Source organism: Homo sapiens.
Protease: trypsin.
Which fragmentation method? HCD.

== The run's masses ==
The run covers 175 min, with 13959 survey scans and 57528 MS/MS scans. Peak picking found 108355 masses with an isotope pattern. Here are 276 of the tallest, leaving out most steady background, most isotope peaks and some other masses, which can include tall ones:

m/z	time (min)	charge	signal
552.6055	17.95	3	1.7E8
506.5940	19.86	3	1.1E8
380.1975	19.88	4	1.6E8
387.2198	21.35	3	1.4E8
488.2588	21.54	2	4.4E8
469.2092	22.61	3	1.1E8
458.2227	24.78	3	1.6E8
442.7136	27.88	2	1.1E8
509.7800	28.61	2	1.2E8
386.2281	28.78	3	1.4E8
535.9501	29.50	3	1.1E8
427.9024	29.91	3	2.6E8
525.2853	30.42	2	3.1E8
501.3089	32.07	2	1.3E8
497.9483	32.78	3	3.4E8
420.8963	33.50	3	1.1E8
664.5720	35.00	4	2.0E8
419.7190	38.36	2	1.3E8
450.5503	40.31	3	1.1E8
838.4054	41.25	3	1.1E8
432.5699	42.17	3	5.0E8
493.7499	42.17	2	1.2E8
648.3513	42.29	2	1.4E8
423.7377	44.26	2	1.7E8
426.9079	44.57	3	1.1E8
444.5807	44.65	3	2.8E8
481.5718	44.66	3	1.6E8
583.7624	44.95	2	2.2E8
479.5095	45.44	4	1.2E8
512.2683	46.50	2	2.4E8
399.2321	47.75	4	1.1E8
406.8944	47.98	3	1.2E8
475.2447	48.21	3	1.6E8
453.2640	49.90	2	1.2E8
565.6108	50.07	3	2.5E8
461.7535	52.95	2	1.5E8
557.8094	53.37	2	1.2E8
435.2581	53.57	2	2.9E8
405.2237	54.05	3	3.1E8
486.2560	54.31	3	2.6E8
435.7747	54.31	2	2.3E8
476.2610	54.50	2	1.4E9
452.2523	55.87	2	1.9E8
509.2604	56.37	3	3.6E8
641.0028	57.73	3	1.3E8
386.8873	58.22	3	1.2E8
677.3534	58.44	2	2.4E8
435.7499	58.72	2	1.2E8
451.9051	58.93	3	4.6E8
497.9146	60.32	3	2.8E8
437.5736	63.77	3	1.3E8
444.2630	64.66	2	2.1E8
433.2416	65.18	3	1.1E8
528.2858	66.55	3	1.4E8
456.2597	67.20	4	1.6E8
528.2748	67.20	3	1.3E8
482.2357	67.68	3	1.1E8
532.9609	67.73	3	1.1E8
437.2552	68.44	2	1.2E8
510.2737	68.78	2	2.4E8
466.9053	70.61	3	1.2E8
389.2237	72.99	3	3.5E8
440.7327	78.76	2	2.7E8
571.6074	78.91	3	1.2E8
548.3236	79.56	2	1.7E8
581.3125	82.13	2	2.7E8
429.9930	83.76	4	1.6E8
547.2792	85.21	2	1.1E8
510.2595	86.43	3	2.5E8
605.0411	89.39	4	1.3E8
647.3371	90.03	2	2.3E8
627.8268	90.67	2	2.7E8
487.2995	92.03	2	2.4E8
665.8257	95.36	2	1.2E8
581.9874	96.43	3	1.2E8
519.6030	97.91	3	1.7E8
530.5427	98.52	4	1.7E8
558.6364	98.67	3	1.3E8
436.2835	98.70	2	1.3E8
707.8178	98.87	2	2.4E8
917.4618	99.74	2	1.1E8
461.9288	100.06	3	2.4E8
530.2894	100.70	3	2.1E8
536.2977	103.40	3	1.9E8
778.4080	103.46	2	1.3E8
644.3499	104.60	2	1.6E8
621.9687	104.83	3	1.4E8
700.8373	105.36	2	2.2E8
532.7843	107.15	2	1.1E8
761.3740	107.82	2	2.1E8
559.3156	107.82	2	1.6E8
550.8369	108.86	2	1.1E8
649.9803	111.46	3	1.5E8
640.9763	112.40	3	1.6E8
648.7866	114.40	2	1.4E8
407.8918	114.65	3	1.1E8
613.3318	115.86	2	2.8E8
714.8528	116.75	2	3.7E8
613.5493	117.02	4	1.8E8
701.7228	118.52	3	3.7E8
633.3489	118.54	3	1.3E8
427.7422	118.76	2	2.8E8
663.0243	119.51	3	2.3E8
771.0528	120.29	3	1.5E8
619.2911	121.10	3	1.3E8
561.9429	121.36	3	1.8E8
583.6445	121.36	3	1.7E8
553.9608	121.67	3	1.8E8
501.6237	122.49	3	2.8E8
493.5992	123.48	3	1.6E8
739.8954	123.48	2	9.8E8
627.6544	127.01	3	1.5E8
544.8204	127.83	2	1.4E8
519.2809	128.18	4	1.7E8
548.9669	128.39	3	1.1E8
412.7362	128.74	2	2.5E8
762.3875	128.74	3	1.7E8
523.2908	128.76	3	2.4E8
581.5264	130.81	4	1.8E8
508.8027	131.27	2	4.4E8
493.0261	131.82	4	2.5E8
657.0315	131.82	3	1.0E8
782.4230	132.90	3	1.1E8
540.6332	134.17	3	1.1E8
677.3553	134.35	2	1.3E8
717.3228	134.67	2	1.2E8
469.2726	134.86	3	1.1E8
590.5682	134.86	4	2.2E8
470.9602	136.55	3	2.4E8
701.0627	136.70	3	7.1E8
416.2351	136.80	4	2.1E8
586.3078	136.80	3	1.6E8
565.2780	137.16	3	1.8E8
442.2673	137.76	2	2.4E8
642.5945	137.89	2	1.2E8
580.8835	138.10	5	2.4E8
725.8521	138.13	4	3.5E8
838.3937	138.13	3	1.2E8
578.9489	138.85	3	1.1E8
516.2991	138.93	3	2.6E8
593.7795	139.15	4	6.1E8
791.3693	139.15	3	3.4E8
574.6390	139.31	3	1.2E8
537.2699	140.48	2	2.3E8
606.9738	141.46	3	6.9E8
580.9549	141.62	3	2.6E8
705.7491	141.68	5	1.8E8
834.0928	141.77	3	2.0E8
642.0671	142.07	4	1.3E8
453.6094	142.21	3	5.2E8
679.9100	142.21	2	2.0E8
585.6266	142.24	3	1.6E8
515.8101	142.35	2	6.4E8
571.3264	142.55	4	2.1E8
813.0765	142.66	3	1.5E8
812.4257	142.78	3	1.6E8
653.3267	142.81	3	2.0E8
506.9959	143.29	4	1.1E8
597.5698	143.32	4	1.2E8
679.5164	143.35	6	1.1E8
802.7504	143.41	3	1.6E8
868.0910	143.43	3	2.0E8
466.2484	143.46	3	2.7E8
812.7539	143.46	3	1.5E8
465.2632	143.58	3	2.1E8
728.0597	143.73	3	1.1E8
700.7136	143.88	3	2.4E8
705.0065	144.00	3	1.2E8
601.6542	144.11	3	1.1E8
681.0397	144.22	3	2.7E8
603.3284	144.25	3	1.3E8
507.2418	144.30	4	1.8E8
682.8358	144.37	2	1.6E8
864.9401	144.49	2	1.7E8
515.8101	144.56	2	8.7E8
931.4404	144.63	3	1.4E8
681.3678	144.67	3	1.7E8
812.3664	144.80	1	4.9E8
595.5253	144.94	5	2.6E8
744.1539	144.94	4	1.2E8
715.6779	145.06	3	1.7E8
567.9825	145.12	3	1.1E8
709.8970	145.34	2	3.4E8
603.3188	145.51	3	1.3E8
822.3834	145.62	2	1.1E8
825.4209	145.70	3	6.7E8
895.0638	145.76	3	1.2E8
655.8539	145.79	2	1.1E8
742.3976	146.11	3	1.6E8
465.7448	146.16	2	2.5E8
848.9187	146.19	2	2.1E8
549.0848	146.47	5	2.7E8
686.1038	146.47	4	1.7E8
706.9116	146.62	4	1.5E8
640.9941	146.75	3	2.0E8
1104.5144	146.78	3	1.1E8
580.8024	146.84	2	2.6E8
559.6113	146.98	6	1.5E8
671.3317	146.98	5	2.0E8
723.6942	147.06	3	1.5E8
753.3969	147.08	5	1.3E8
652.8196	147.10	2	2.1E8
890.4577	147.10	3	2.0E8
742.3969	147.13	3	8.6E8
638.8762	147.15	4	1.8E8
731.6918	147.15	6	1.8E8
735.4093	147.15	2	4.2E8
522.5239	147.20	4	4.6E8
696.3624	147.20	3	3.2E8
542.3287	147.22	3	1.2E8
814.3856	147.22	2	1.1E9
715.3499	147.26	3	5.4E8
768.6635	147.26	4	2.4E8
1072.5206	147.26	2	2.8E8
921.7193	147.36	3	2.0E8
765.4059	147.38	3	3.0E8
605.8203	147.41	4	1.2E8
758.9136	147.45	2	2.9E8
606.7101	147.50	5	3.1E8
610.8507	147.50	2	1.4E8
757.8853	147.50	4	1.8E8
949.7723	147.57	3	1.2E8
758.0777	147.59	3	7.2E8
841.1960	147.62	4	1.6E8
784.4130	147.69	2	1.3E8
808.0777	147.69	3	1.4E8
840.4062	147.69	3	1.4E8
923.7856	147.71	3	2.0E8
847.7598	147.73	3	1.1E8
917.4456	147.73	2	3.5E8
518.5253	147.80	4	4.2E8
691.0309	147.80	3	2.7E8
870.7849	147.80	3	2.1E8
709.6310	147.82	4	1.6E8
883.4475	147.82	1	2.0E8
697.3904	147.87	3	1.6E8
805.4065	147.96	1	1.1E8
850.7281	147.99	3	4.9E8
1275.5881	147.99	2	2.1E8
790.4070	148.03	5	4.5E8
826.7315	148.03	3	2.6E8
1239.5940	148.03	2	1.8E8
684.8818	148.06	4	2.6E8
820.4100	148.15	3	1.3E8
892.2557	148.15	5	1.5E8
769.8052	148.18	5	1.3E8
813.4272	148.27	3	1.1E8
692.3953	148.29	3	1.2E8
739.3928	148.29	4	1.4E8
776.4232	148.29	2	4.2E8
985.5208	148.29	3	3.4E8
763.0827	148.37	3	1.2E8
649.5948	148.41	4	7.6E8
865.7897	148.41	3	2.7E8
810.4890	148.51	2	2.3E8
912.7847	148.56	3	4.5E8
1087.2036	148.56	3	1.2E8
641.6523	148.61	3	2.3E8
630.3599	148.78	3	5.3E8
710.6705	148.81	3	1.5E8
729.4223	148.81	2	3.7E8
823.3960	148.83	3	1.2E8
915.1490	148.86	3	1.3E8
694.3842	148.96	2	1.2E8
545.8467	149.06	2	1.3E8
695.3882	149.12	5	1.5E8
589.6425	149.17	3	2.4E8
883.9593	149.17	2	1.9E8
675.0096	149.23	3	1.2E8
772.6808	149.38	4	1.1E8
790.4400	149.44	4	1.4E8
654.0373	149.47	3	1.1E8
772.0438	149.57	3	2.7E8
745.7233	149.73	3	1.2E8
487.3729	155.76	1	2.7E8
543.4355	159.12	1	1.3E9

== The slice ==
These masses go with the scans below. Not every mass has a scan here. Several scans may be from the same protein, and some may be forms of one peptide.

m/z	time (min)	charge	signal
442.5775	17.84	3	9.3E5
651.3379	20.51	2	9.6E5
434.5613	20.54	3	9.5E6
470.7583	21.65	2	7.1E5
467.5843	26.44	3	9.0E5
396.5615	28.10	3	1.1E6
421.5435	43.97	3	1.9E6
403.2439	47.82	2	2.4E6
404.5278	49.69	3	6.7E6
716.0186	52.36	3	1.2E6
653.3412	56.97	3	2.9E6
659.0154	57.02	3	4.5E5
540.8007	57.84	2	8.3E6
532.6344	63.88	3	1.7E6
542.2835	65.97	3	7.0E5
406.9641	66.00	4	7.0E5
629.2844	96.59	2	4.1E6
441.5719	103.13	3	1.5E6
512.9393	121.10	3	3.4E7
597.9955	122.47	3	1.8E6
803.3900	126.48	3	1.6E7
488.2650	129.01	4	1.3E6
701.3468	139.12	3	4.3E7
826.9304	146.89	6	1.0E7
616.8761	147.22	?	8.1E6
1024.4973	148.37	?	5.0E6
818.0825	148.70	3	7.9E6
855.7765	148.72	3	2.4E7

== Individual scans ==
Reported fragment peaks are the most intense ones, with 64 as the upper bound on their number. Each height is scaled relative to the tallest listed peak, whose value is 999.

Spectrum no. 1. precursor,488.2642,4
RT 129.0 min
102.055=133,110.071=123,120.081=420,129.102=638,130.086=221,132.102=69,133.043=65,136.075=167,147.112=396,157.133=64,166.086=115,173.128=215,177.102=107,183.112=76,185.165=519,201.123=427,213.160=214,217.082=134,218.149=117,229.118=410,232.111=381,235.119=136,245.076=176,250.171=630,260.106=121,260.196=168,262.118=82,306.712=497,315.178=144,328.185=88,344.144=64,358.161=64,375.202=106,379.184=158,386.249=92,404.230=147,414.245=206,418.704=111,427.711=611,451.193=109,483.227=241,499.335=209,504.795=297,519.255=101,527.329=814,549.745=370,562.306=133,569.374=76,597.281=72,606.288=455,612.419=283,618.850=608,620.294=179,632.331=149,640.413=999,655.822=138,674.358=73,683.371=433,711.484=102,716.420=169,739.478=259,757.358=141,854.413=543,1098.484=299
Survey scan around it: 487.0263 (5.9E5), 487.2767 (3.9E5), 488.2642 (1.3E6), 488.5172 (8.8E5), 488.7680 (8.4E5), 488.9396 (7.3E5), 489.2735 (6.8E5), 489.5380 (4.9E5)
Top hit: ASRVLLVIDEPHTDWAK, 0.99
Peak identities: 102.055 imm. E; 110.071 imm. H; 129.102 y1-H2O; 130.086 y1-NH3; 147.112 y1; 185.165 int. VL-CO; 201.123 y2-NH3; 213.160 int. VL; 217.082 int. TD; 218.149 y2; 229.118 int. ID; 235.119 int. PH; 245.076 int. DE; 315.178 b3; 328.185 int. VID; 358.161 int. IDE; 379.184 y6²⁺; 386.249 a4; 404.230 y3; 414.245 b4; 418.704 y7-H2O²⁺; 427.711 y7²⁺; 451.193 int. PHTD; 483.227 y8-H2O²⁺; 499.335 a5; 519.255 y4; 527.329 b5; 549.745 y9²⁺; 597.281 y10-H2O²⁺; 606.288 y10²⁺; 612.419 a6; 640.413 b6; 655.822 y11²⁺; 711.484 a7; 739.478 b7; 757.358 y6; 854.413 y7; 1098.484 y9

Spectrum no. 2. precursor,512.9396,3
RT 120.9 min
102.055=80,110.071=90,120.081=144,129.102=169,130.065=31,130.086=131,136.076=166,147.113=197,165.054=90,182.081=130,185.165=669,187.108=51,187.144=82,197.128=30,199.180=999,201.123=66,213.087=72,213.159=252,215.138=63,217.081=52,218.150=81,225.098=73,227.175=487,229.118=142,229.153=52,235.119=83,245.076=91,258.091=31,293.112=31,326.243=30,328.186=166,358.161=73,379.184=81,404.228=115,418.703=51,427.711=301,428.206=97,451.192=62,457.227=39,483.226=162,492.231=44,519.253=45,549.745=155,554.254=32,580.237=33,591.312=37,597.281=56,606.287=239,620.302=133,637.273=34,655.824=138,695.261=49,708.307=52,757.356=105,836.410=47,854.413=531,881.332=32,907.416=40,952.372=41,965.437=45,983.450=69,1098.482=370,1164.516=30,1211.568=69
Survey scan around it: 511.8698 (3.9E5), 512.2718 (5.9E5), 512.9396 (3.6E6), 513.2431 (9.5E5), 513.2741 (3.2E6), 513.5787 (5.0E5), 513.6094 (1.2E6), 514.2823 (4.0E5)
Against scan 1, this peptide measures about 413.23 Da lighter. Shared peaks include that scan's y6, y6²⁺, y7, y7²⁺, y9, y9²⁺, y10²⁺ and y11²⁺. Shifted by that mass: scan 1's b6 to 227.175 (b2 here), b7 to 326.243 (b3 here).
Top hit: LLVIDEPHTDWAK, 0.99
Peak identities: 102.055 imm. E; 110.071 imm. H; 129.102 y1-H2O; 130.086 y1-NH3; 147.113 y1; 185.165 int. LV-CO; 199.180 a2; 201.123 y2-NH3; 213.159 int. LV; 217.081 int. TD; 218.150 y2; 227.175 b2; 229.118 int. ID; 235.119 int. PH; 245.076 int. DE; 326.243 b3; 328.186 int. VID; 358.161 int. IDE; 379.184 y6²⁺; 404.228 y3; 418.703 y7-H2O²⁺; 427.711 y7²⁺; 451.192 int. PHTD; 457.227 int. VIDE; 483.226 y8-H2O²⁺; 492.231 y8²⁺; 519.253 y4; 549.745 y9²⁺; 597.281 y10-H2O²⁺; 606.287 y10²⁺; 620.302 y5; 637.273 int. PHTDW; 655.824 y11²⁺; 708.307 int. PHTDWA; 757.356 y6; 836.410 y7-H2O; 854.413 y7; 965.437 y8-H2O; 983.450 y8; 1098.482 y9; 1211.568 y10

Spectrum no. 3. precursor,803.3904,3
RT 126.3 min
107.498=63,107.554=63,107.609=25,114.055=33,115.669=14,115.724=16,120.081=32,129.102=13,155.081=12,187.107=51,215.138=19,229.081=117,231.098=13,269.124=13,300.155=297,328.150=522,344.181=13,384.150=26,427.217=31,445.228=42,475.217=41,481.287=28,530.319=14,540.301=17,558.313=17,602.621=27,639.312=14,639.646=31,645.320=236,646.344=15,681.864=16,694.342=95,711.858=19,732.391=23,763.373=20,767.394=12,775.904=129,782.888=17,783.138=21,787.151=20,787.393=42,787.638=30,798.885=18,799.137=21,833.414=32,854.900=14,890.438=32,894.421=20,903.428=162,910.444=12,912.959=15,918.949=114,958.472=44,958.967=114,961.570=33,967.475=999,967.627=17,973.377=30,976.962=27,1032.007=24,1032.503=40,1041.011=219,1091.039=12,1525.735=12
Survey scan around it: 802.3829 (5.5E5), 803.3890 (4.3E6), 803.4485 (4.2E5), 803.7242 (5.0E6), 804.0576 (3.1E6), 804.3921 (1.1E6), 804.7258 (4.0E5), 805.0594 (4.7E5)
Top hit: [+42.0106]-ADVFPGNDSTASQDVANRFARK, 0.99
Peak identities: 114.055 b1; 120.081 imm. F; 129.102 y1-H2O; 155.081 int. PG; 229.081 b2; 269.124 int. PGN; 300.155 a3; 328.150 b3; 384.150 int. PGND; 475.217 b4; 481.287 y8²⁺; 646.344 y11²⁺; 681.864 y12²⁺; 694.342 y19³⁺; 732.391 y13²⁺; 767.394 y14-NH3²⁺; 775.904 y14²⁺; 833.414 y15²⁺; 890.438 y16²⁺; 910.444 y17-NH3²⁺; 918.949 y17²⁺; 958.472 y18-H2O²⁺; 958.967 y18-NH3²⁺; 961.570 y8; 967.475 y18²⁺; 1032.007 y19-H2O²⁺; 1032.503 y19-NH3²⁺; 1041.011 y19²⁺

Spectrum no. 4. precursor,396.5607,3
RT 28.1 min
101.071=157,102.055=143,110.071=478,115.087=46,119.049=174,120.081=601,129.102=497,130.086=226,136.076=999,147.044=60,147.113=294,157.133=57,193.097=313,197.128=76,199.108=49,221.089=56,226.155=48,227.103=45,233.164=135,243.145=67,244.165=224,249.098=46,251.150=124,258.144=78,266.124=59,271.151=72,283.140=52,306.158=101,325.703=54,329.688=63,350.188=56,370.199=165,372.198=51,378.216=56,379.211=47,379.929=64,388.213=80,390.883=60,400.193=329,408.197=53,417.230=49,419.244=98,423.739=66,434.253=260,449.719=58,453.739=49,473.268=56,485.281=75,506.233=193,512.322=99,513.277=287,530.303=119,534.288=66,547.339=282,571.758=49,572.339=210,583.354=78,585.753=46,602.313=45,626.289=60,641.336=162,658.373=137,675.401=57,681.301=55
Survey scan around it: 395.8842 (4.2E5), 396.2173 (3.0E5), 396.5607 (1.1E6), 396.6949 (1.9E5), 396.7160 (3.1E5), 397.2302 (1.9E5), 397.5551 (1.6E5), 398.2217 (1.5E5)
Top hit: NRELQIMRK, 0.99
Peak identities: 101.071 imm. Q; 102.055 imm. E; 129.102 y1-H2O; 130.086 y1-NH3; 147.113 y1; 271.151 b2; 329.688 y5-NH3²⁺; 372.198 a3; 390.883 prec-NH3³⁺; 400.193 b3; 417.230 y3-NH3; 434.253 y3; 485.281 a4; 513.277 b4; 547.339 y4; 641.336 b5; 658.373 y5-NH3; 675.401 y5

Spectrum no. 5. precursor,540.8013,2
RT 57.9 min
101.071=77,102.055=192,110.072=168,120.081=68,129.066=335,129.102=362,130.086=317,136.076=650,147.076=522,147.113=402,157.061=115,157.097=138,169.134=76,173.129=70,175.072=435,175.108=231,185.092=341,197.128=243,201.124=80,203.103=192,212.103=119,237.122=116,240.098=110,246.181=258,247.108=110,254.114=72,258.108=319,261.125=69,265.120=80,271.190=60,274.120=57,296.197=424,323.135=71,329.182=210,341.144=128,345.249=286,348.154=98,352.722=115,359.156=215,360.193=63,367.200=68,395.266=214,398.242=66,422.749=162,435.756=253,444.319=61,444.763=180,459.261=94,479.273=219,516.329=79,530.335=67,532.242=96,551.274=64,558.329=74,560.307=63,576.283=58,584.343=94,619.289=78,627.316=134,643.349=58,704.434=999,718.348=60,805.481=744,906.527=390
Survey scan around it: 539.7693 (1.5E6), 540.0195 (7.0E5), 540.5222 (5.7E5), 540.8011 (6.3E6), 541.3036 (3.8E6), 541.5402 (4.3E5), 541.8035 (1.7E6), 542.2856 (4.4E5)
Top hit: SSTTYPVVVK, 0.99
Peak identities: 129.102 y1-H2O; 130.086 y1-NH3; 136.076 imm. Y; 147.076 a2; 147.113 y1; 157.061 b2-H2O; 169.134 int. PV-CO; 175.072 b2; 175.108 int. TT-CO; 185.092 int. TT-H2O; 197.128 int. PV; 203.103 int. TT; 237.122 int. TY-CO; 246.181 y2; 247.108 int. TY-H2O; 258.108 b3-H2O; 261.125 int. YP; 265.120 int. TY; 271.190 y5²⁺; 296.197 int. PVV; 345.249 y3; 352.722 y6²⁺; 359.156 b4-H2O; 360.193 int. YPV; 395.266 int. PVVV; 444.319 y4; 444.763 y8-H2O²⁺; 459.261 int. YPVV; 704.434 y6; 718.348 b7-H2O; 805.481 y7; 906.527 y8

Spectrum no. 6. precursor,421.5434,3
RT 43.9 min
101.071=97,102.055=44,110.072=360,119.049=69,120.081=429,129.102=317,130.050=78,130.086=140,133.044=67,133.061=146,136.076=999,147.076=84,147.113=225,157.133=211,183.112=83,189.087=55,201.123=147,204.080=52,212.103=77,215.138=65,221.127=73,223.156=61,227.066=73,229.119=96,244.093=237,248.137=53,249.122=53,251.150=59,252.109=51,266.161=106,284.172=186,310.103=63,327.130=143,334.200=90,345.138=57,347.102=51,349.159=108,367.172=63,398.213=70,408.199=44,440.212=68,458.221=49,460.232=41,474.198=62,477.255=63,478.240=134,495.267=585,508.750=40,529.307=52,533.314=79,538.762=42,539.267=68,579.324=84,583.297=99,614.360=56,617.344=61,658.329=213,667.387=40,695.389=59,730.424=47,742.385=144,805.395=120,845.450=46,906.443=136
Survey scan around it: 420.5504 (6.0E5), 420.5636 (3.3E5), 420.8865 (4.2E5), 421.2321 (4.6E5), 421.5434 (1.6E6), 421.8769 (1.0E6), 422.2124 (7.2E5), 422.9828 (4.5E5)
Top hit: IDQTFYPNHK, 0.99
Peak identities: 101.071 imm. Q; 110.072 imm. H; 120.081 imm. F; 129.102 y1-H2O; 130.086 y1-NH3; 136.076 imm. Y; 147.113 y1; 201.123 a2; 212.103 int. PN; 221.127 int. TF-CO; 229.119 b2; 244.093 int. DQ; 248.137 y4²⁺; 249.122 int. TF; 252.109 int. NH; 266.161 y2-H2O; 284.172 y2; 327.130 int. DQT-H2O; 345.138 int. DQT; 349.159 int. PNH; 398.213 y3; 440.212 b4-H2O; 458.221 b4; 477.255 y4-H2O; 478.240 y4-NH3; 495.267 y4; 508.750 y8-H2O²⁺; 658.329 y5; 805.395 y6; 906.443 y7

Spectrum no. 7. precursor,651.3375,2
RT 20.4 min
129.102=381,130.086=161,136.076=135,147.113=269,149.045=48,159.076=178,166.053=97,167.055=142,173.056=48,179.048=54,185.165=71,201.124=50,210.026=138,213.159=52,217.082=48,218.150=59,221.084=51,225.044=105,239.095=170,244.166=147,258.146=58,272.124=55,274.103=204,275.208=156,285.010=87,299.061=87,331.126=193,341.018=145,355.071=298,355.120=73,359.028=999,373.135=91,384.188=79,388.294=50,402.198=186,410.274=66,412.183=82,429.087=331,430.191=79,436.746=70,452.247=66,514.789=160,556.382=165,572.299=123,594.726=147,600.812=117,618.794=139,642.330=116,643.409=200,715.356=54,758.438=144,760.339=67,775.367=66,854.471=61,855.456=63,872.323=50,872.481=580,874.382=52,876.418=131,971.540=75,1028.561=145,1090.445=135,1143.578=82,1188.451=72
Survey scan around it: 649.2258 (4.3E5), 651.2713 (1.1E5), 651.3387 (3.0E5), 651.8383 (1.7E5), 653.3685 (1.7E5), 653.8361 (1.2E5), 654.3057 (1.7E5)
Top hit: TGDGVNDSPALKK, 0.99
Peak identities: 129.102 y1-H2O; 130.086 y1-NH3; 147.113 y1; 159.076 b2; 272.124 int. DGV; 274.103 b3; 275.208 y2; 331.126 b4; 388.294 y3; 402.198 a5; 410.274 int. PALK; 412.183 b5-H2O; 430.191 b5; 436.746 y8²⁺; 514.789 y10²⁺; 556.382 y5; 572.299 y11²⁺; 600.812 y12²⁺; 642.330 prec-H2O²⁺; 643.409 y6; 758.438 y7; 854.471 y8-H2O; 855.456 y8-NH3; 872.481 y8; 971.540 y9; 1028.561 y10; 1143.578 y11

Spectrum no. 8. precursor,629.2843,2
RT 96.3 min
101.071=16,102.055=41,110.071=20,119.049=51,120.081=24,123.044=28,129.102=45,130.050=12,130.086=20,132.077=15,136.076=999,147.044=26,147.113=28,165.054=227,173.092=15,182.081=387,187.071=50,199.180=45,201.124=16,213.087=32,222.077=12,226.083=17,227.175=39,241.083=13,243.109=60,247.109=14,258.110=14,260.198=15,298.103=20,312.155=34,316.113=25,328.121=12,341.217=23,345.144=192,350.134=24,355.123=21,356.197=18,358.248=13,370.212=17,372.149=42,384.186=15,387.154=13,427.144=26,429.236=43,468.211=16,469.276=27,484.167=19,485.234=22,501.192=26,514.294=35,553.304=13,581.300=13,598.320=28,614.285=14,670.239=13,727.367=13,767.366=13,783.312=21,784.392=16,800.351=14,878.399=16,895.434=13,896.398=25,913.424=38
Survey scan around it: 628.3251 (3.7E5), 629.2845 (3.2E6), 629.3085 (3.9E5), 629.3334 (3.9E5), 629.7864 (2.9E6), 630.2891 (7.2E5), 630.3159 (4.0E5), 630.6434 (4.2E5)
Top hit: LLNQEEGEYY, 0.99
Peak identities: 101.071 imm. Q; 102.055 imm. E; 136.076 imm. Y; 182.081 y1; 187.071 int. EG; 199.180 a2; 227.175 b2; 243.109 int. NQ; 258.110 int. QE; 298.103 int. EEG-H2O; 316.113 int. EEG; 341.217 b3; 345.144 y2; 350.134 int. GEY; 372.149 int. NQE; 469.276 b4; 485.234 int. LNQE; 501.192 int. NQEE; 598.320 b5; 727.367 b6; 896.398 b8-NH3; 913.424 b8

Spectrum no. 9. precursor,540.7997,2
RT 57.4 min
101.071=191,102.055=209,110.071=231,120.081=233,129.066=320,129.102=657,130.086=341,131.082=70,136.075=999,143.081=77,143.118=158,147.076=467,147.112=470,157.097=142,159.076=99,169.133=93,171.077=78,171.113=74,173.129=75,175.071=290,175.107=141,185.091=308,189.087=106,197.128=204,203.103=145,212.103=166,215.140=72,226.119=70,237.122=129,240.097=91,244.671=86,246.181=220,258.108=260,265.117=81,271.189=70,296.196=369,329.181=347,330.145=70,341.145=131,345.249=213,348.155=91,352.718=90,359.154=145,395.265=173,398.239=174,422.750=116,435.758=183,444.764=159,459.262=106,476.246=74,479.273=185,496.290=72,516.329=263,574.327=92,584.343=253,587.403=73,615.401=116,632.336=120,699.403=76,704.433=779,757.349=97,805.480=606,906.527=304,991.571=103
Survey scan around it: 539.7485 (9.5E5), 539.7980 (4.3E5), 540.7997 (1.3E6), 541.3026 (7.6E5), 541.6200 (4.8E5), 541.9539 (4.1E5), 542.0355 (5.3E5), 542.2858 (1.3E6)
The same precursor as scan 5. The peaks in common include that scan's y1, y2, y3, y5²⁺, y6, y6²⁺, y7 and y8.
Top hit: SSTTYPVVVK, 0.99
Peak identities: 129.102 y1-H2O; 130.086 y1-NH3; 136.075 imm. Y; 147.076 a2; 147.112 y1; 169.133 int. PV-CO; 171.077 int. ST-H2O; 175.071 b2; 175.107 int. TT-CO; 185.091 int. TT-H2O; 189.087 int. ST; 197.128 int. PV; 203.103 int. TT; 237.122 int. TY-CO; 246.181 y2; 258.108 b3-H2O; 265.117 int. TY; 271.189 y5²⁺; 296.196 int. PVV; 345.249 y3; 352.718 y6²⁺; 359.154 b4-H2O; 395.265 int. PVVV; 444.764 y8-H2O²⁺; 459.262 int. YPVV; 704.433 y6; 805.480 y7; 906.527 y8

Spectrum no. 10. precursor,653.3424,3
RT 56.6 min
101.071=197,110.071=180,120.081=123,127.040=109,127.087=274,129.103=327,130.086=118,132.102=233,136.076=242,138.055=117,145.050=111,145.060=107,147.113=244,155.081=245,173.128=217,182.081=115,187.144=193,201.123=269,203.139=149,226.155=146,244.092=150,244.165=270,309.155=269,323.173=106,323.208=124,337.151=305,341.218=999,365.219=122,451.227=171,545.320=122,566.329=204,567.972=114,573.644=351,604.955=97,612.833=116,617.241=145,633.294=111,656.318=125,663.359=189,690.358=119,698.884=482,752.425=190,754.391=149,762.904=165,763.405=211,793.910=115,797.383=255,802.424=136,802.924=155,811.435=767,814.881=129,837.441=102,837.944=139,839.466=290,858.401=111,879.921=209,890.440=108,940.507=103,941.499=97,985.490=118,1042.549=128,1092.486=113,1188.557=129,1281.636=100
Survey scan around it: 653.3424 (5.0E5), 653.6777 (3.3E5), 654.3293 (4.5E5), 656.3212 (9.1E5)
Top hit: [-17.0265]-QAGPPQATRQTSVSGPAPPK, 0.99
Peak identities: 101.071 imm. Q; 129.103 y1-H2O; 130.086 y1-NH3; 145.060 int. SG; 147.113 y1; 155.081 a2; 226.155 y2-H2O; 244.165 y2; 309.155 a4; 323.173 int. PPQ; 323.208 y3-H2O; 337.151 b4; 341.218 y3; 566.329 y6; 573.644 y17³⁺; 612.833 y12²⁺; 633.294 b7; 663.359 y13²⁺; 690.358 y14-NH3²⁺; 698.884 y14²⁺; 752.425 y8; 754.391 y15-NH3²⁺; 762.904 y15²⁺; 763.405 y15²⁺ isotope; 802.424 y16-H2O²⁺; 802.924 y16-NH3²⁺; 811.435 y16²⁺; 839.466 y9; 890.440 b9; 940.507 y10; 1188.557 b12-H2O

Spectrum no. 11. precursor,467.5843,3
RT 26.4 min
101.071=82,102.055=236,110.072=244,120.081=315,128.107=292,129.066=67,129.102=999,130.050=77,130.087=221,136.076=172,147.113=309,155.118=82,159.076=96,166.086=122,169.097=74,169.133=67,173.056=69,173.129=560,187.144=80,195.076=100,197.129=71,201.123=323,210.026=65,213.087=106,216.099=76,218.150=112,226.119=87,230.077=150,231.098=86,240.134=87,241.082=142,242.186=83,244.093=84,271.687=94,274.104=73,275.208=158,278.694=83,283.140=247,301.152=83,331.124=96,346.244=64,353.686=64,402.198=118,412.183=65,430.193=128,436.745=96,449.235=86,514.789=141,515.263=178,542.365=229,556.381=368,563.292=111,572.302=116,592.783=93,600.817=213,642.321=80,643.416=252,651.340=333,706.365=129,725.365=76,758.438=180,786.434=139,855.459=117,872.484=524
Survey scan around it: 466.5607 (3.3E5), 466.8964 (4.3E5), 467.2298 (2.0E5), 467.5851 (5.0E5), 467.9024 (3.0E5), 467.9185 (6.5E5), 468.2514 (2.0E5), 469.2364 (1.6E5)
Against scan 7, the neutral mass is about 99.07 Da heavier. Recurring here: that scan's y5, y6, y7, y8, y8²⁺, y10²⁺, y11²⁺ and y12²⁺. Moved by the same mass: scan 7's b4 to 430.193 (b5 here).
Top hit: VTGDGVNDSPALKK, 0.99
Peak identities: 129.102 y1-H2O; 130.087 y1-NH3; 147.113 y1; 159.076 int. TG; 169.097 int. PA; 173.056 int. GD; 173.129 a2; 201.123 b2; 230.077 int. ND; 240.134 b3-H2O; 242.186 int. LK; 274.104 int. TGD; 275.208 y2; 278.694 y5²⁺; 331.124 int. TGDG; 402.198 a5; 412.183 b5-H2O; 430.193 b5; 436.745 y8²⁺; 514.789 y10²⁺; 556.381 y5; 563.292 y11-H2O²⁺; 572.302 y11²⁺; 600.817 y12²⁺; 643.416 y6; 651.340 y13²⁺; 758.438 y7; 855.459 y8-NH3; 872.484 y8

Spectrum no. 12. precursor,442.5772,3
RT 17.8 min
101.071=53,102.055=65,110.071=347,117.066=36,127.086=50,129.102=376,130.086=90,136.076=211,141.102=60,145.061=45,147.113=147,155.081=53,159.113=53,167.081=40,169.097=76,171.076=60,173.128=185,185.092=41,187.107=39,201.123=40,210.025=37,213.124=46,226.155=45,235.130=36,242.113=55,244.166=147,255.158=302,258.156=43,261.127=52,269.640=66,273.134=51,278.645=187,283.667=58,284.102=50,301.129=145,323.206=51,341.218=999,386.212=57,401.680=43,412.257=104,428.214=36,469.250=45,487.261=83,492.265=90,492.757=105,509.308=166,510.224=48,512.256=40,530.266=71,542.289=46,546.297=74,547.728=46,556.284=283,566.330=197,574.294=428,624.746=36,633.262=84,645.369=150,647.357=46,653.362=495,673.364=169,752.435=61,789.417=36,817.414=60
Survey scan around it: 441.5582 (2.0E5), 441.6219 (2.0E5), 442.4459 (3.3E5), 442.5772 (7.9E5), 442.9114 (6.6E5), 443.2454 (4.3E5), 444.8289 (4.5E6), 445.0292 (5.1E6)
Relative to scan 10, this peptide measures about 632.30 Da lighter. The peaks in common include scan 10's y1, y2, y3, y6 and y8.
Top hit: TRQTSVSGPAPPK, 0.99
Peak identities: 101.071 imm. Q; 117.066 int. SG-CO; 127.086 int. GP-CO; 129.102 y1-H2O; 130.086 y1-NH3; 141.102 int. PA-CO; 145.061 int. SG; 147.113 y1; 155.081 int. GP; 159.113 int. SV-CO; 169.097 int. PA; 187.107 int. SV; 226.155 y2-H2O; 235.130 b4-H2O²⁺; 242.113 int. SGP; 244.166 y2; 255.158 y5²⁺; 258.156 b2; 278.645 b5-H2O²⁺; 283.667 y6²⁺; 323.206 y3-H2O; 341.218 y3; 386.212 b3; 412.257 y4; 469.250 b4-H2O; 487.261 b4; 509.308 y5; 546.297 a5; 556.284 b5-H2O; 566.330 y6; 574.294 b5; 645.369 a6; 653.362 y7; 673.364 b6; 752.435 y8; 789.417 a8; 817.414 b8

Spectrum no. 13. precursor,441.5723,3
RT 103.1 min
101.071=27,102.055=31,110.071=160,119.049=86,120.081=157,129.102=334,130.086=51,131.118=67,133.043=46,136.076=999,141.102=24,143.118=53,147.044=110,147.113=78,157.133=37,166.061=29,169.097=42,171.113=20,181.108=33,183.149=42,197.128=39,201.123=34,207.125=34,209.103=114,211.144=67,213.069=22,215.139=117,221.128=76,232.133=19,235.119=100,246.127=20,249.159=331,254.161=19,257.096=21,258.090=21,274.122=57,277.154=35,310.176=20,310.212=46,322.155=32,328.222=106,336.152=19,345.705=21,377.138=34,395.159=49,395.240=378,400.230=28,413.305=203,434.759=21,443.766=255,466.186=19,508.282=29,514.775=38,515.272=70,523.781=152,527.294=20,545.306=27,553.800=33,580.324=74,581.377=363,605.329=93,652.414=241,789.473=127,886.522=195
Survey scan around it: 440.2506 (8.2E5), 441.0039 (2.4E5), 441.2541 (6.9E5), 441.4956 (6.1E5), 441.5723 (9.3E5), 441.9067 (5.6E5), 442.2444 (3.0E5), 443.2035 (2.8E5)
Top hit: YIC[+57.0215]PHAPRIPV, 0.99
Peak identities: 110.071 imm. H; 133.043 imm. C(cam); 136.076 imm. Y; 141.102 int. AP-CO; 169.097 int. AP; 181.108 int. HA-CO; 183.149 int. IP-CO; 197.128 y2-H2O; 207.125 int. PH-CO; 209.103 int. HA; 211.144 int. IP; 215.139 y2; 235.119 int. PH; 246.127 int. IC[+57.0215]-CO; 249.159 a2; 254.161 int. PR; 258.090 int. C[+57.0215]P; 274.122 int. IC[+57.0215]; 277.154 b2; 310.212 y3-H2O; 328.222 y3; 336.152 b5²⁺; 395.240 y7²⁺; 443.766 y8²⁺; 466.186 int. C[+57.0215]PHA; 515.272 y9-NH3²⁺; 523.781 y9²⁺; 580.324 y10²⁺; 581.377 y5; 652.414 y6; 789.473 y7; 886.522 y8

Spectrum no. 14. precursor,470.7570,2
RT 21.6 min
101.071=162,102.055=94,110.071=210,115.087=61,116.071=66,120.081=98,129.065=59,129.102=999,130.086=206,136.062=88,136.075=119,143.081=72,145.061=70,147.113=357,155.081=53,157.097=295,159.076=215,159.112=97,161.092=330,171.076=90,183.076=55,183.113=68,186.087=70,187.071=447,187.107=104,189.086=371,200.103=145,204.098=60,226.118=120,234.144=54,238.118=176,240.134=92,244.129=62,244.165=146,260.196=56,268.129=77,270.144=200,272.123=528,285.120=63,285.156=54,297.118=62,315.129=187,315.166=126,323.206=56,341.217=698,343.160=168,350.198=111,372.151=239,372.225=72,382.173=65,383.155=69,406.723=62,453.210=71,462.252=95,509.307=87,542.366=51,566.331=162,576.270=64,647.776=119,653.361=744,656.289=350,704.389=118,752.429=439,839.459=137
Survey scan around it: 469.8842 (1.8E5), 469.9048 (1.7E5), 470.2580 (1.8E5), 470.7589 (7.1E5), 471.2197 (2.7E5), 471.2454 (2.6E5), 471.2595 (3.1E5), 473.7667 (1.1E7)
Compared with scan 12, the neutral mass is about 385.21 Da lighter. The peaks in common include that scan's y1, y2, y3, y5, y6, y7 and y8. Shifted by that mass: scan 12's b5 to 189.086 (b2 here).
Top hit: TSVSGPAPPK, 0.99
Peak identities: 129.102 y1-H2O; 130.086 y1-NH3; 147.113 y1; 161.092 a2; 171.076 b2-H2O; 189.086 b2; 226.118 int. GPA; 244.129 int. VSG; 244.165 y2; 270.144 b3-H2O; 323.206 y3-H2O; 341.217 y3; 509.307 y5; 566.331 y6; 653.361 y7; 752.429 y8; 839.459 y9

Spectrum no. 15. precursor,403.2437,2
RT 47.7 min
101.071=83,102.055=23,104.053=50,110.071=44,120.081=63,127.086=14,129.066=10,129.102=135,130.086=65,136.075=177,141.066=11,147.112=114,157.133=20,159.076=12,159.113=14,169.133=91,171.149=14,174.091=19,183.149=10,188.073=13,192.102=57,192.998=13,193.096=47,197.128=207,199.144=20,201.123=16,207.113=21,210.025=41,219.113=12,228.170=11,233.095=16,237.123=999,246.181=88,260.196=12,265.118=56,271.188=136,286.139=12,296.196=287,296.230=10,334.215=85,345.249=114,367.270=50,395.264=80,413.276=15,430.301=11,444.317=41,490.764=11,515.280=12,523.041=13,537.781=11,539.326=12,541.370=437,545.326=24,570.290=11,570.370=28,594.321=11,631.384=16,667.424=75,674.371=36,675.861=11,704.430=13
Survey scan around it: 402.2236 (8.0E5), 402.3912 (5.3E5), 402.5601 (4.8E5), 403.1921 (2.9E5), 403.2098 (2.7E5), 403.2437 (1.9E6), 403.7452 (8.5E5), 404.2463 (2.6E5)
Compared with scan 9, the neutral mass is about 275.11 Da lighter. Recurring here: scan 9's y1, y2, y3, y5²⁺ and y6.
Top hit: TYPVVVK, 0.99
Peak identities: 129.102 y1-H2O; 130.086 y1-NH3; 136.075 imm. Y; 147.112 y1; 169.133 int. PV-CO; 171.149 int. VV-CO; 197.128 int. PV; 199.144 int. VV; 228.170 y2-H2O; 237.123 a2; 246.181 y2; 265.118 b2; 271.188 y5²⁺; 296.196 int. PVV; 345.249 y3; 395.264 int. PVVV; 444.317 y4; 541.370 y5; 704.430 y6

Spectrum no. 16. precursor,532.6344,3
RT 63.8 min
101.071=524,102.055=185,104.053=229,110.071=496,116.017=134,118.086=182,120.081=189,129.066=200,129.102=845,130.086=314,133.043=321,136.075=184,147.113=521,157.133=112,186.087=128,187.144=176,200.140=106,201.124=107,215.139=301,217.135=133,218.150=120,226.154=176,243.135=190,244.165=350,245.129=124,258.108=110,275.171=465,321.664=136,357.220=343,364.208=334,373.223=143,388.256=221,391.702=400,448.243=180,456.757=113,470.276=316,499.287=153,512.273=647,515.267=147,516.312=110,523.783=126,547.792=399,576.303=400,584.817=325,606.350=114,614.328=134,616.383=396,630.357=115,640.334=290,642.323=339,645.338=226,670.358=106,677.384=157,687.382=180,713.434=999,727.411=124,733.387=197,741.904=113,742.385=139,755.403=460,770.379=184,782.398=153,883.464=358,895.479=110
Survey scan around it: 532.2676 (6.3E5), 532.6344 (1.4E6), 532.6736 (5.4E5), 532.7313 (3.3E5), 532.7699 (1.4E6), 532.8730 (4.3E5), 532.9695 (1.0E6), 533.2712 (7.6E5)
Top hit: LENREIQPPFKPK, 0.99
Peak identities: 101.071 imm. Q; 102.055 imm. E; 120.081 imm. F; 129.102 y1-H2O; 130.086 y1-NH3; 147.113 y1; 215.139 a2; 226.154 y2-H2O; 243.135 b2; 244.165 y2; 321.664 b5²⁺; 357.220 y6²⁺; 373.223 int. PFK; 470.276 int. PPFK; 614.328 a5; 616.383 y5; 642.323 b5; 677.384 y11²⁺; 713.434 y6; 727.411 a6; 733.387 y12-NH3²⁺; 741.904 y12²⁺; 755.403 b6; 883.464 b7

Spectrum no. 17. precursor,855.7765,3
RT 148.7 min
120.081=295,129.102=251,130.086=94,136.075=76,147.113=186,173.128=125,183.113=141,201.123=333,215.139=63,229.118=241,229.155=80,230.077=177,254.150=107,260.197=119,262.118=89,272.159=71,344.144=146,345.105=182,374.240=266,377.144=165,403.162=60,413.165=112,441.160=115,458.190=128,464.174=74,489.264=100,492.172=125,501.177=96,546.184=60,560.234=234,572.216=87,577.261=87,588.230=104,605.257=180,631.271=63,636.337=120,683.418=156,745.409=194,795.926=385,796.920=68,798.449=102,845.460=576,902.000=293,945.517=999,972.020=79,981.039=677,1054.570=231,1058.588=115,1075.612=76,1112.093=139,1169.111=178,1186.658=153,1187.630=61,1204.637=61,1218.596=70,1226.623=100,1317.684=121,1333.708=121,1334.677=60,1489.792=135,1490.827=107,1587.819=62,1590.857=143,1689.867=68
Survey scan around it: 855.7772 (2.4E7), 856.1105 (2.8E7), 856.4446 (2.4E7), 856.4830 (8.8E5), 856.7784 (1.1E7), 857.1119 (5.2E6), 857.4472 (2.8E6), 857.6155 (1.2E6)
Top hit: LDDNFASIVTGVEEGRLIFDNLK, 0.99
Peak identities: 120.081 imm. F; 129.102 y1-H2O; 130.086 y1-NH3; 147.113 y1; 201.123 a2; 229.118 b2; 230.077 int. DN; 254.150 int. ASI-H2O; 260.197 y2; 262.118 int. NF; 272.159 int. ASI; 344.144 b3; 345.105 int. DDN; 374.240 y3; 377.144 int. DNF; 441.160 b4-NH3; 458.190 b4; 489.264 y4; 492.172 int. DDNF; 577.261 a5; 588.230 b5-NH3; 605.257 b5; 636.337 y5; 745.409 y13²⁺; 795.926 y14²⁺; 845.460 y15²⁺; 902.000 y16²⁺; 945.517 y17²⁺; 972.020 y18-H2O²⁺; 981.039 y18²⁺; 1054.570 y19²⁺; 1058.588 y9-NH3; 1075.612 y9; 1169.111 y21²⁺; 1186.658 y10-H2O; 1187.630 y10-NH3; 1226.623 y22²⁺; 1333.708 y11; 1489.792 y13; 1590.857 y14

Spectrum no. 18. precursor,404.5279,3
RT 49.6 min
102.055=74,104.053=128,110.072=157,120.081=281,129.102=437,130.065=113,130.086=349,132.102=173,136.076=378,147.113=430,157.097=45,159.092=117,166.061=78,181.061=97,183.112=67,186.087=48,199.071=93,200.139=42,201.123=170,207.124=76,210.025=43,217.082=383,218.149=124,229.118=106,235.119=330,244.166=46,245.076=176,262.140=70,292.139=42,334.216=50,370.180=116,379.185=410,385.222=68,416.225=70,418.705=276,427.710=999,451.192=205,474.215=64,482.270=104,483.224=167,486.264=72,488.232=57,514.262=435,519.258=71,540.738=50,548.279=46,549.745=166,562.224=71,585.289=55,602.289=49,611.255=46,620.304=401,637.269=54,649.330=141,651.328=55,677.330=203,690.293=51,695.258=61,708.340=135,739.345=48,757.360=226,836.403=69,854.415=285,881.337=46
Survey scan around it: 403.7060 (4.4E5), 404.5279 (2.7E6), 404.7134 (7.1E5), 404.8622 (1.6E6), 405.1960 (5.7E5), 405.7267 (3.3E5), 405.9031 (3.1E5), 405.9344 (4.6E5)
Compared with scan 2, the neutral mass is about 325.24 Da lighter. Shared peaks include scan 2's y2, y4, y5, y6, y6²⁺, y7, y7²⁺ and y9²⁺.
Top hit: IDEPHTDWAK, 0.99
Peak identities: 102.055 imm. E; 110.072 imm. H; 129.102 y1-H2O; 130.086 y1-NH3; 147.113 y1; 159.092 imm. W; 199.071 int. TD-H2O; 200.139 y2-H2O; 201.123 a2; 207.124 int. PH-CO; 217.082 int. TD; 218.149 y2; 229.118 b2; 235.119 int. PH; 245.076 int. DE; 370.180 y6-H2O²⁺; 379.185 y6²⁺; 418.705 y7-H2O²⁺; 427.710 y7²⁺; 451.192 int. PHTD; 483.224 y8-H2O²⁺; 519.258 y4; 540.738 y9-H2O²⁺; 549.745 y9²⁺; 602.289 y5-H2O; 620.304 y5; 637.269 int. PHTDW; 739.345 y6-H2O; 757.360 y6; 836.403 y7-H2O; 854.415 y7

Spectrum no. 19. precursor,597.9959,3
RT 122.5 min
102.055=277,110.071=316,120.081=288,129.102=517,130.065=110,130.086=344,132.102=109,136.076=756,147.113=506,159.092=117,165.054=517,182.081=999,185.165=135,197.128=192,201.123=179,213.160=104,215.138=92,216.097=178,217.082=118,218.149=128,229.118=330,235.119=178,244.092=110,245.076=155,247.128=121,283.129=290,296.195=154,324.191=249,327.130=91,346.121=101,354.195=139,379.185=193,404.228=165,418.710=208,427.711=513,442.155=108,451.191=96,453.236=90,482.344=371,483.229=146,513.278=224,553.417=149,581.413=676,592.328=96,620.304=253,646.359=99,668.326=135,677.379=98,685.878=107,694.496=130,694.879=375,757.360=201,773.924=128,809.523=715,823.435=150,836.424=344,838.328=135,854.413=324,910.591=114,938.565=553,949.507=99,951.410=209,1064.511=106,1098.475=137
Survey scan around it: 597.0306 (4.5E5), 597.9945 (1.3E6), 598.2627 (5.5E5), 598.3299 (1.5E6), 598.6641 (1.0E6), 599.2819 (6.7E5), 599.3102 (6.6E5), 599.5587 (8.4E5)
Compared with scan 1, this peptide measures about 158.06 Da lighter. The peaks in common include scan 1's y1, y2, y3, y6, y6²⁺, y7, y7²⁺ and y9. Shifted by that mass: scan 1's b6 to 482.344 (b4 here), b7 to 581.413 (b5 here).
Top hit: RVLLVIDEPHTDWAK, 0.99
Peak identities: 102.055 imm. E; 110.071 imm. H; 120.081 b2-NH3²⁺; 129.102 y1-H2O; 130.086 y1-NH3; 147.113 y1; 159.092 imm. W; 185.165 int. VL-CO; 201.123 y2-NH3; 213.160 int. VL; 217.082 int. TD; 218.149 y2; 229.118 int. ID; 235.119 int. PH; 245.076 int. DE; 379.185 y6²⁺; 404.228 y3; 418.710 y7-H2O²⁺; 427.711 y7²⁺; 451.191 int. PHTD; 482.344 b4; 483.229 y8-H2O²⁺; 553.417 a5; 581.413 b5; 620.304 y5; 685.878 b12-H2O²⁺; 694.496 b6; 694.879 b12²⁺; 757.360 y6; 809.523 b7; 823.435 b14²⁺; 854.413 y7; 938.565 b8; 1098.475 y9

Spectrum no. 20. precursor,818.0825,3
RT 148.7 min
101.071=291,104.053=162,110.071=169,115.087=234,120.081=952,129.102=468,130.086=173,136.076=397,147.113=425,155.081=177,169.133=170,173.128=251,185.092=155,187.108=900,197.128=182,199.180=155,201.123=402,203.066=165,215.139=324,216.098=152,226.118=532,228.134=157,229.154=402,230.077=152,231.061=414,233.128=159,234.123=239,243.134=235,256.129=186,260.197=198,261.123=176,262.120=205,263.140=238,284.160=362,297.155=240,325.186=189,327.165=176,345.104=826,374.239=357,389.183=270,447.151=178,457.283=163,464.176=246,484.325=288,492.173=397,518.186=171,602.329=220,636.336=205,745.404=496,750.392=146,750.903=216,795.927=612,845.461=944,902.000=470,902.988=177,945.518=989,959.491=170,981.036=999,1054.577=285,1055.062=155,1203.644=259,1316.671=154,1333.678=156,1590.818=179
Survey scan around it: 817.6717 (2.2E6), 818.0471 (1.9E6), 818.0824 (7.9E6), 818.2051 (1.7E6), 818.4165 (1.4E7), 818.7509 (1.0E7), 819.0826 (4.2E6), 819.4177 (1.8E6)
Relative to scan 17, this peptide measures about 113.08 Da lighter. Recurring here: scan 17's y5, y13²⁺, y14²⁺, y15²⁺, y16²⁺, y17²⁺, y18²⁺ and y19²⁺. Shifted by that mass: that scan's b3 to 231.061 (b2 here), b4 to 345.104 (b3 here), b5 to 492.173 (b4 here).
Top hit: DDNFASIVTGVEEGRLIFDNLK, 0.99
Peak identities: 120.081 imm. F; 129.102 y1-H2O; 130.086 y1-NH3; 147.113 y1; 173.128 int. SI-CO; 201.123 int. SI; 203.066 a2; 228.134 int. NL; 230.077 int. DN; 231.061 b2; 234.123 int. NF-CO; 260.197 y2; 262.120 int. NF; 345.104 b3; 374.239 y3; 464.176 a4; 492.173 b4; 636.336 y5; 745.404 y13²⁺; 795.927 y14²⁺; 845.461 y15²⁺; 902.000 y16²⁺; 945.518 y17²⁺; 981.036 y18²⁺; 1054.577 y19²⁺; 1316.671 y11-NH3

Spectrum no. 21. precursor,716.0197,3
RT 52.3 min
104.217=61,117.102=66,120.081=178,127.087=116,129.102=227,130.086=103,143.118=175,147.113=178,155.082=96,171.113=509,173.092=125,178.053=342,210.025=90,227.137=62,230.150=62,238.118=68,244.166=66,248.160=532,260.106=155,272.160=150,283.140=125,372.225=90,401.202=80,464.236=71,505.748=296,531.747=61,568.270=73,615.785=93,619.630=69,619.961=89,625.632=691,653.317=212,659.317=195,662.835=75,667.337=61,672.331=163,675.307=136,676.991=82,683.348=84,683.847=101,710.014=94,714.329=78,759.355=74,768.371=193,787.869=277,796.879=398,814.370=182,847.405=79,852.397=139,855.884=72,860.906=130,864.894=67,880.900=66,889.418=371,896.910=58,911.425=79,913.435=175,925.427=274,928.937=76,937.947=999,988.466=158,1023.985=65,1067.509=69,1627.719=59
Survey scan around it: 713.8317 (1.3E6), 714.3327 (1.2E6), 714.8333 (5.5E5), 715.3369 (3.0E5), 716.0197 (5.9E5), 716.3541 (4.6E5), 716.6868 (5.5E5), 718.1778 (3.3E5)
Top hit: VATPGQGPDRPQEVSYTDTK, 0.99
Peak identities: 127.087 int. PG-CO; 129.102 y1-H2O; 130.086 y1-NH3; 143.118 a2; 147.113 y1; 155.082 int. PG; 171.113 b2; 173.092 y3-H2O²⁺; 230.150 y2-H2O; 244.166 a3; 248.160 y2; 272.160 b3; 283.140 int. PGQ; 464.236 y4; 625.632 y17³⁺; 653.317 y11-H2O²⁺; 659.317 y18³⁺; 710.014 prec-H2O³⁺; 714.329 y6; 768.371 y13²⁺; 787.869 y14-H2O²⁺; 796.879 y14²⁺; 852.397 y15-NH3²⁺; 860.906 y15²⁺; 880.900 y16-NH3²⁺; 889.418 y16²⁺; 928.937 y17-H2O²⁺; 937.947 y17²⁺; 988.466 y18²⁺; 1023.985 y19²⁺

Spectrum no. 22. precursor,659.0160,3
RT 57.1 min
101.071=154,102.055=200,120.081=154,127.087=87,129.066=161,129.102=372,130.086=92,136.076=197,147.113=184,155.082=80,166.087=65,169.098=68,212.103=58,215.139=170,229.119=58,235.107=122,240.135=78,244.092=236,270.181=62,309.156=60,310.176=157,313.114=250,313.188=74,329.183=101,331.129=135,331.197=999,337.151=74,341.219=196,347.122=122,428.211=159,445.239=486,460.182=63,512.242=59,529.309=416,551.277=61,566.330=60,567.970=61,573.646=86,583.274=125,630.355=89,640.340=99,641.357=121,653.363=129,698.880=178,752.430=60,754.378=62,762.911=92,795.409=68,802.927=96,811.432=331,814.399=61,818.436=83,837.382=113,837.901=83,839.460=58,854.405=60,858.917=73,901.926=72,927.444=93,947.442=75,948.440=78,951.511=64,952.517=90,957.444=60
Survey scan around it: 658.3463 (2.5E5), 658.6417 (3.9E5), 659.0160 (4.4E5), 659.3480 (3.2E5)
Compared with scan 10, this peptide measures about 17.02 Da heavier. Recurring here: that scan's y3, y6, y8, y9, y14²⁺, y15²⁺, y16²⁺ and y17³⁺.
Top hit: QAGPPQATRQTSVSGPAPPK, 0.90
Peak identities: 101.071 a1; 129.102 y1-H2O; 130.086 y1-NH3; 147.113 y1; 337.151 b4-NH3; 341.219 y3; 445.239 b9-H2O²⁺; 566.330 y6; 573.646 y17³⁺; 653.363 y7; 698.880 y14²⁺; 752.430 y8; 762.911 y15²⁺; 802.927 y16-NH3²⁺; 811.432 y16²⁺; 839.460 y9

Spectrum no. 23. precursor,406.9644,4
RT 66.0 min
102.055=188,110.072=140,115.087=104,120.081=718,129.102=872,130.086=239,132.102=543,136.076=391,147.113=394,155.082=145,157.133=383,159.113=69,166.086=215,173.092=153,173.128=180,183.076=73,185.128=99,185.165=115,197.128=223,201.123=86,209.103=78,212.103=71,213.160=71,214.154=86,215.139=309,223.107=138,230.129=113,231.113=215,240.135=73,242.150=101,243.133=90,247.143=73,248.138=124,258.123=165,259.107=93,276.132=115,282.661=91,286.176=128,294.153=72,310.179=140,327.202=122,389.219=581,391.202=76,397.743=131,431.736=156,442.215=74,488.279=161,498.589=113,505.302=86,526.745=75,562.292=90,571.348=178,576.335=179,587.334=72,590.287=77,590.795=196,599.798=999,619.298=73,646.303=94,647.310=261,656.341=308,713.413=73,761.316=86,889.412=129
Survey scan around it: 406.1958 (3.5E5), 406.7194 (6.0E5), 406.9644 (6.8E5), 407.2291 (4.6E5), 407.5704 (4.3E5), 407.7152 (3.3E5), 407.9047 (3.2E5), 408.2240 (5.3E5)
Top hit: LEAISRLC[+57.0215]EDKYK, 0.90
Peak identities: 102.055 imm. E; 129.102 y1-H2O; 130.086 y1-NH3; 136.076 imm. Y; 147.113 y1; 215.139 a2; 243.133 b2; 286.176 a3; 310.179 y2; 590.795 y9-H2O²⁺; 599.798 y9²⁺; 656.341 y10²⁺

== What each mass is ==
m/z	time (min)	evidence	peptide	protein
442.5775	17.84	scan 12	TRQTSVSGPAPPK	SYN1
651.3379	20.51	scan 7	TGDGVNDSPALKK	ATP1A1 (or a close relative)
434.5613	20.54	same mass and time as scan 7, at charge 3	TGDGVNDSPALKK	ATP1A1 (or a close relative)
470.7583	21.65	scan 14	TSVSGPAPPK	SYN1
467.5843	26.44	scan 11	VTGDGVNDSPALKK	ATP1A1 (or a close relative)
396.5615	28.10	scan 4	NRELQIMRK	GSK3B (or a close relative)
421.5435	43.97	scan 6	IDQTFYPNHK	SYN1
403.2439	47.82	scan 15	TYPVVVK	SYN1
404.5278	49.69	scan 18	IDEPHTDWAK	SYN1
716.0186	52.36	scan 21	VATPGQGPDRPQEVSYTDTK	GSK3B
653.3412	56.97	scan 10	[-17.0265]-QAGPPQATRQTSVSGPAPPK	SYN1
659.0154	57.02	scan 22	QAGPPQATRQTSVSGPAPPK	SYN1
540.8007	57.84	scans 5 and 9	SSTTYPVVVK	SYN1
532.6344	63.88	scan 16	LENREIQPPFKPK	PRKCA
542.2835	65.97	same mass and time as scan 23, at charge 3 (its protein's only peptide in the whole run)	LEAISRLC[+57.0215]EDKYK	CCNY (rests on one peptide)
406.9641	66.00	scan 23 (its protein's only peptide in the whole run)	LEAISRLC[+57.0215]EDKYK	CCNY (rests on one peptide)
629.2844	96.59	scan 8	LLNQEEGEYY	PRKCA (or a close relative)
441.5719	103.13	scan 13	YIC[+57.0215]PHAPRIPV	LYPLA2
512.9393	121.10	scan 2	LLVIDEPHTDWAK	SYN1
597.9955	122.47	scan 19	RVLLVIDEPHTDWAK	SYN1
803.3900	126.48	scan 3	[+42.0106]-ADVFPGNDSTASQDVANRFARK	PRKCA
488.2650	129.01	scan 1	ASRVLLVIDEPHTDWAK	SYN1
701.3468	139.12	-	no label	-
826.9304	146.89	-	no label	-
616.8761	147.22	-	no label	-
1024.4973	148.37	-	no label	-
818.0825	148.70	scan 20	DDNFASIVTGVEEGRLIFDNLK	ATP1A1 (or a close relative)
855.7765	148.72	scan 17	LDDNFASIVTGVEEGRLIFDNLK	ATP1A1 (or a close relative)

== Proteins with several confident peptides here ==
- Scans 1, 2, 5, 6, 9, 10, 12, 14, 15, 18, 19 and 22: 10 peptides of Synapsin-1 (SYN1, P17600). These scans cover residues 112-128, 247-256, 260-269 and 557-576 of its 705 residues.
- Scans 3, 8 and 16: 3 peptides of Protein kinase C alpha type (PRKCA, P17252). These scans cover residues 2-23, 277-286 and 605-617 of its 672 residues. 1 of the peptides could also come from a close relative.
- Scans 4 and 21: 2 peptides of Glycogen synthase kinase-3 beta (GSK3B, P49841). These scans cover residues 41-60 and 95-103 of its 420 residues. 1 of the peptides could also come from a close relative.
- Scans 7, 11, 17 and 20: 4 peptides of Sodium/potassium-transporting ATPase subunit alpha-1 (ATP1A1, P05023). These scans cover residues 714-727 and 751-773 of its 1023 residues. Each could also come from a close relative.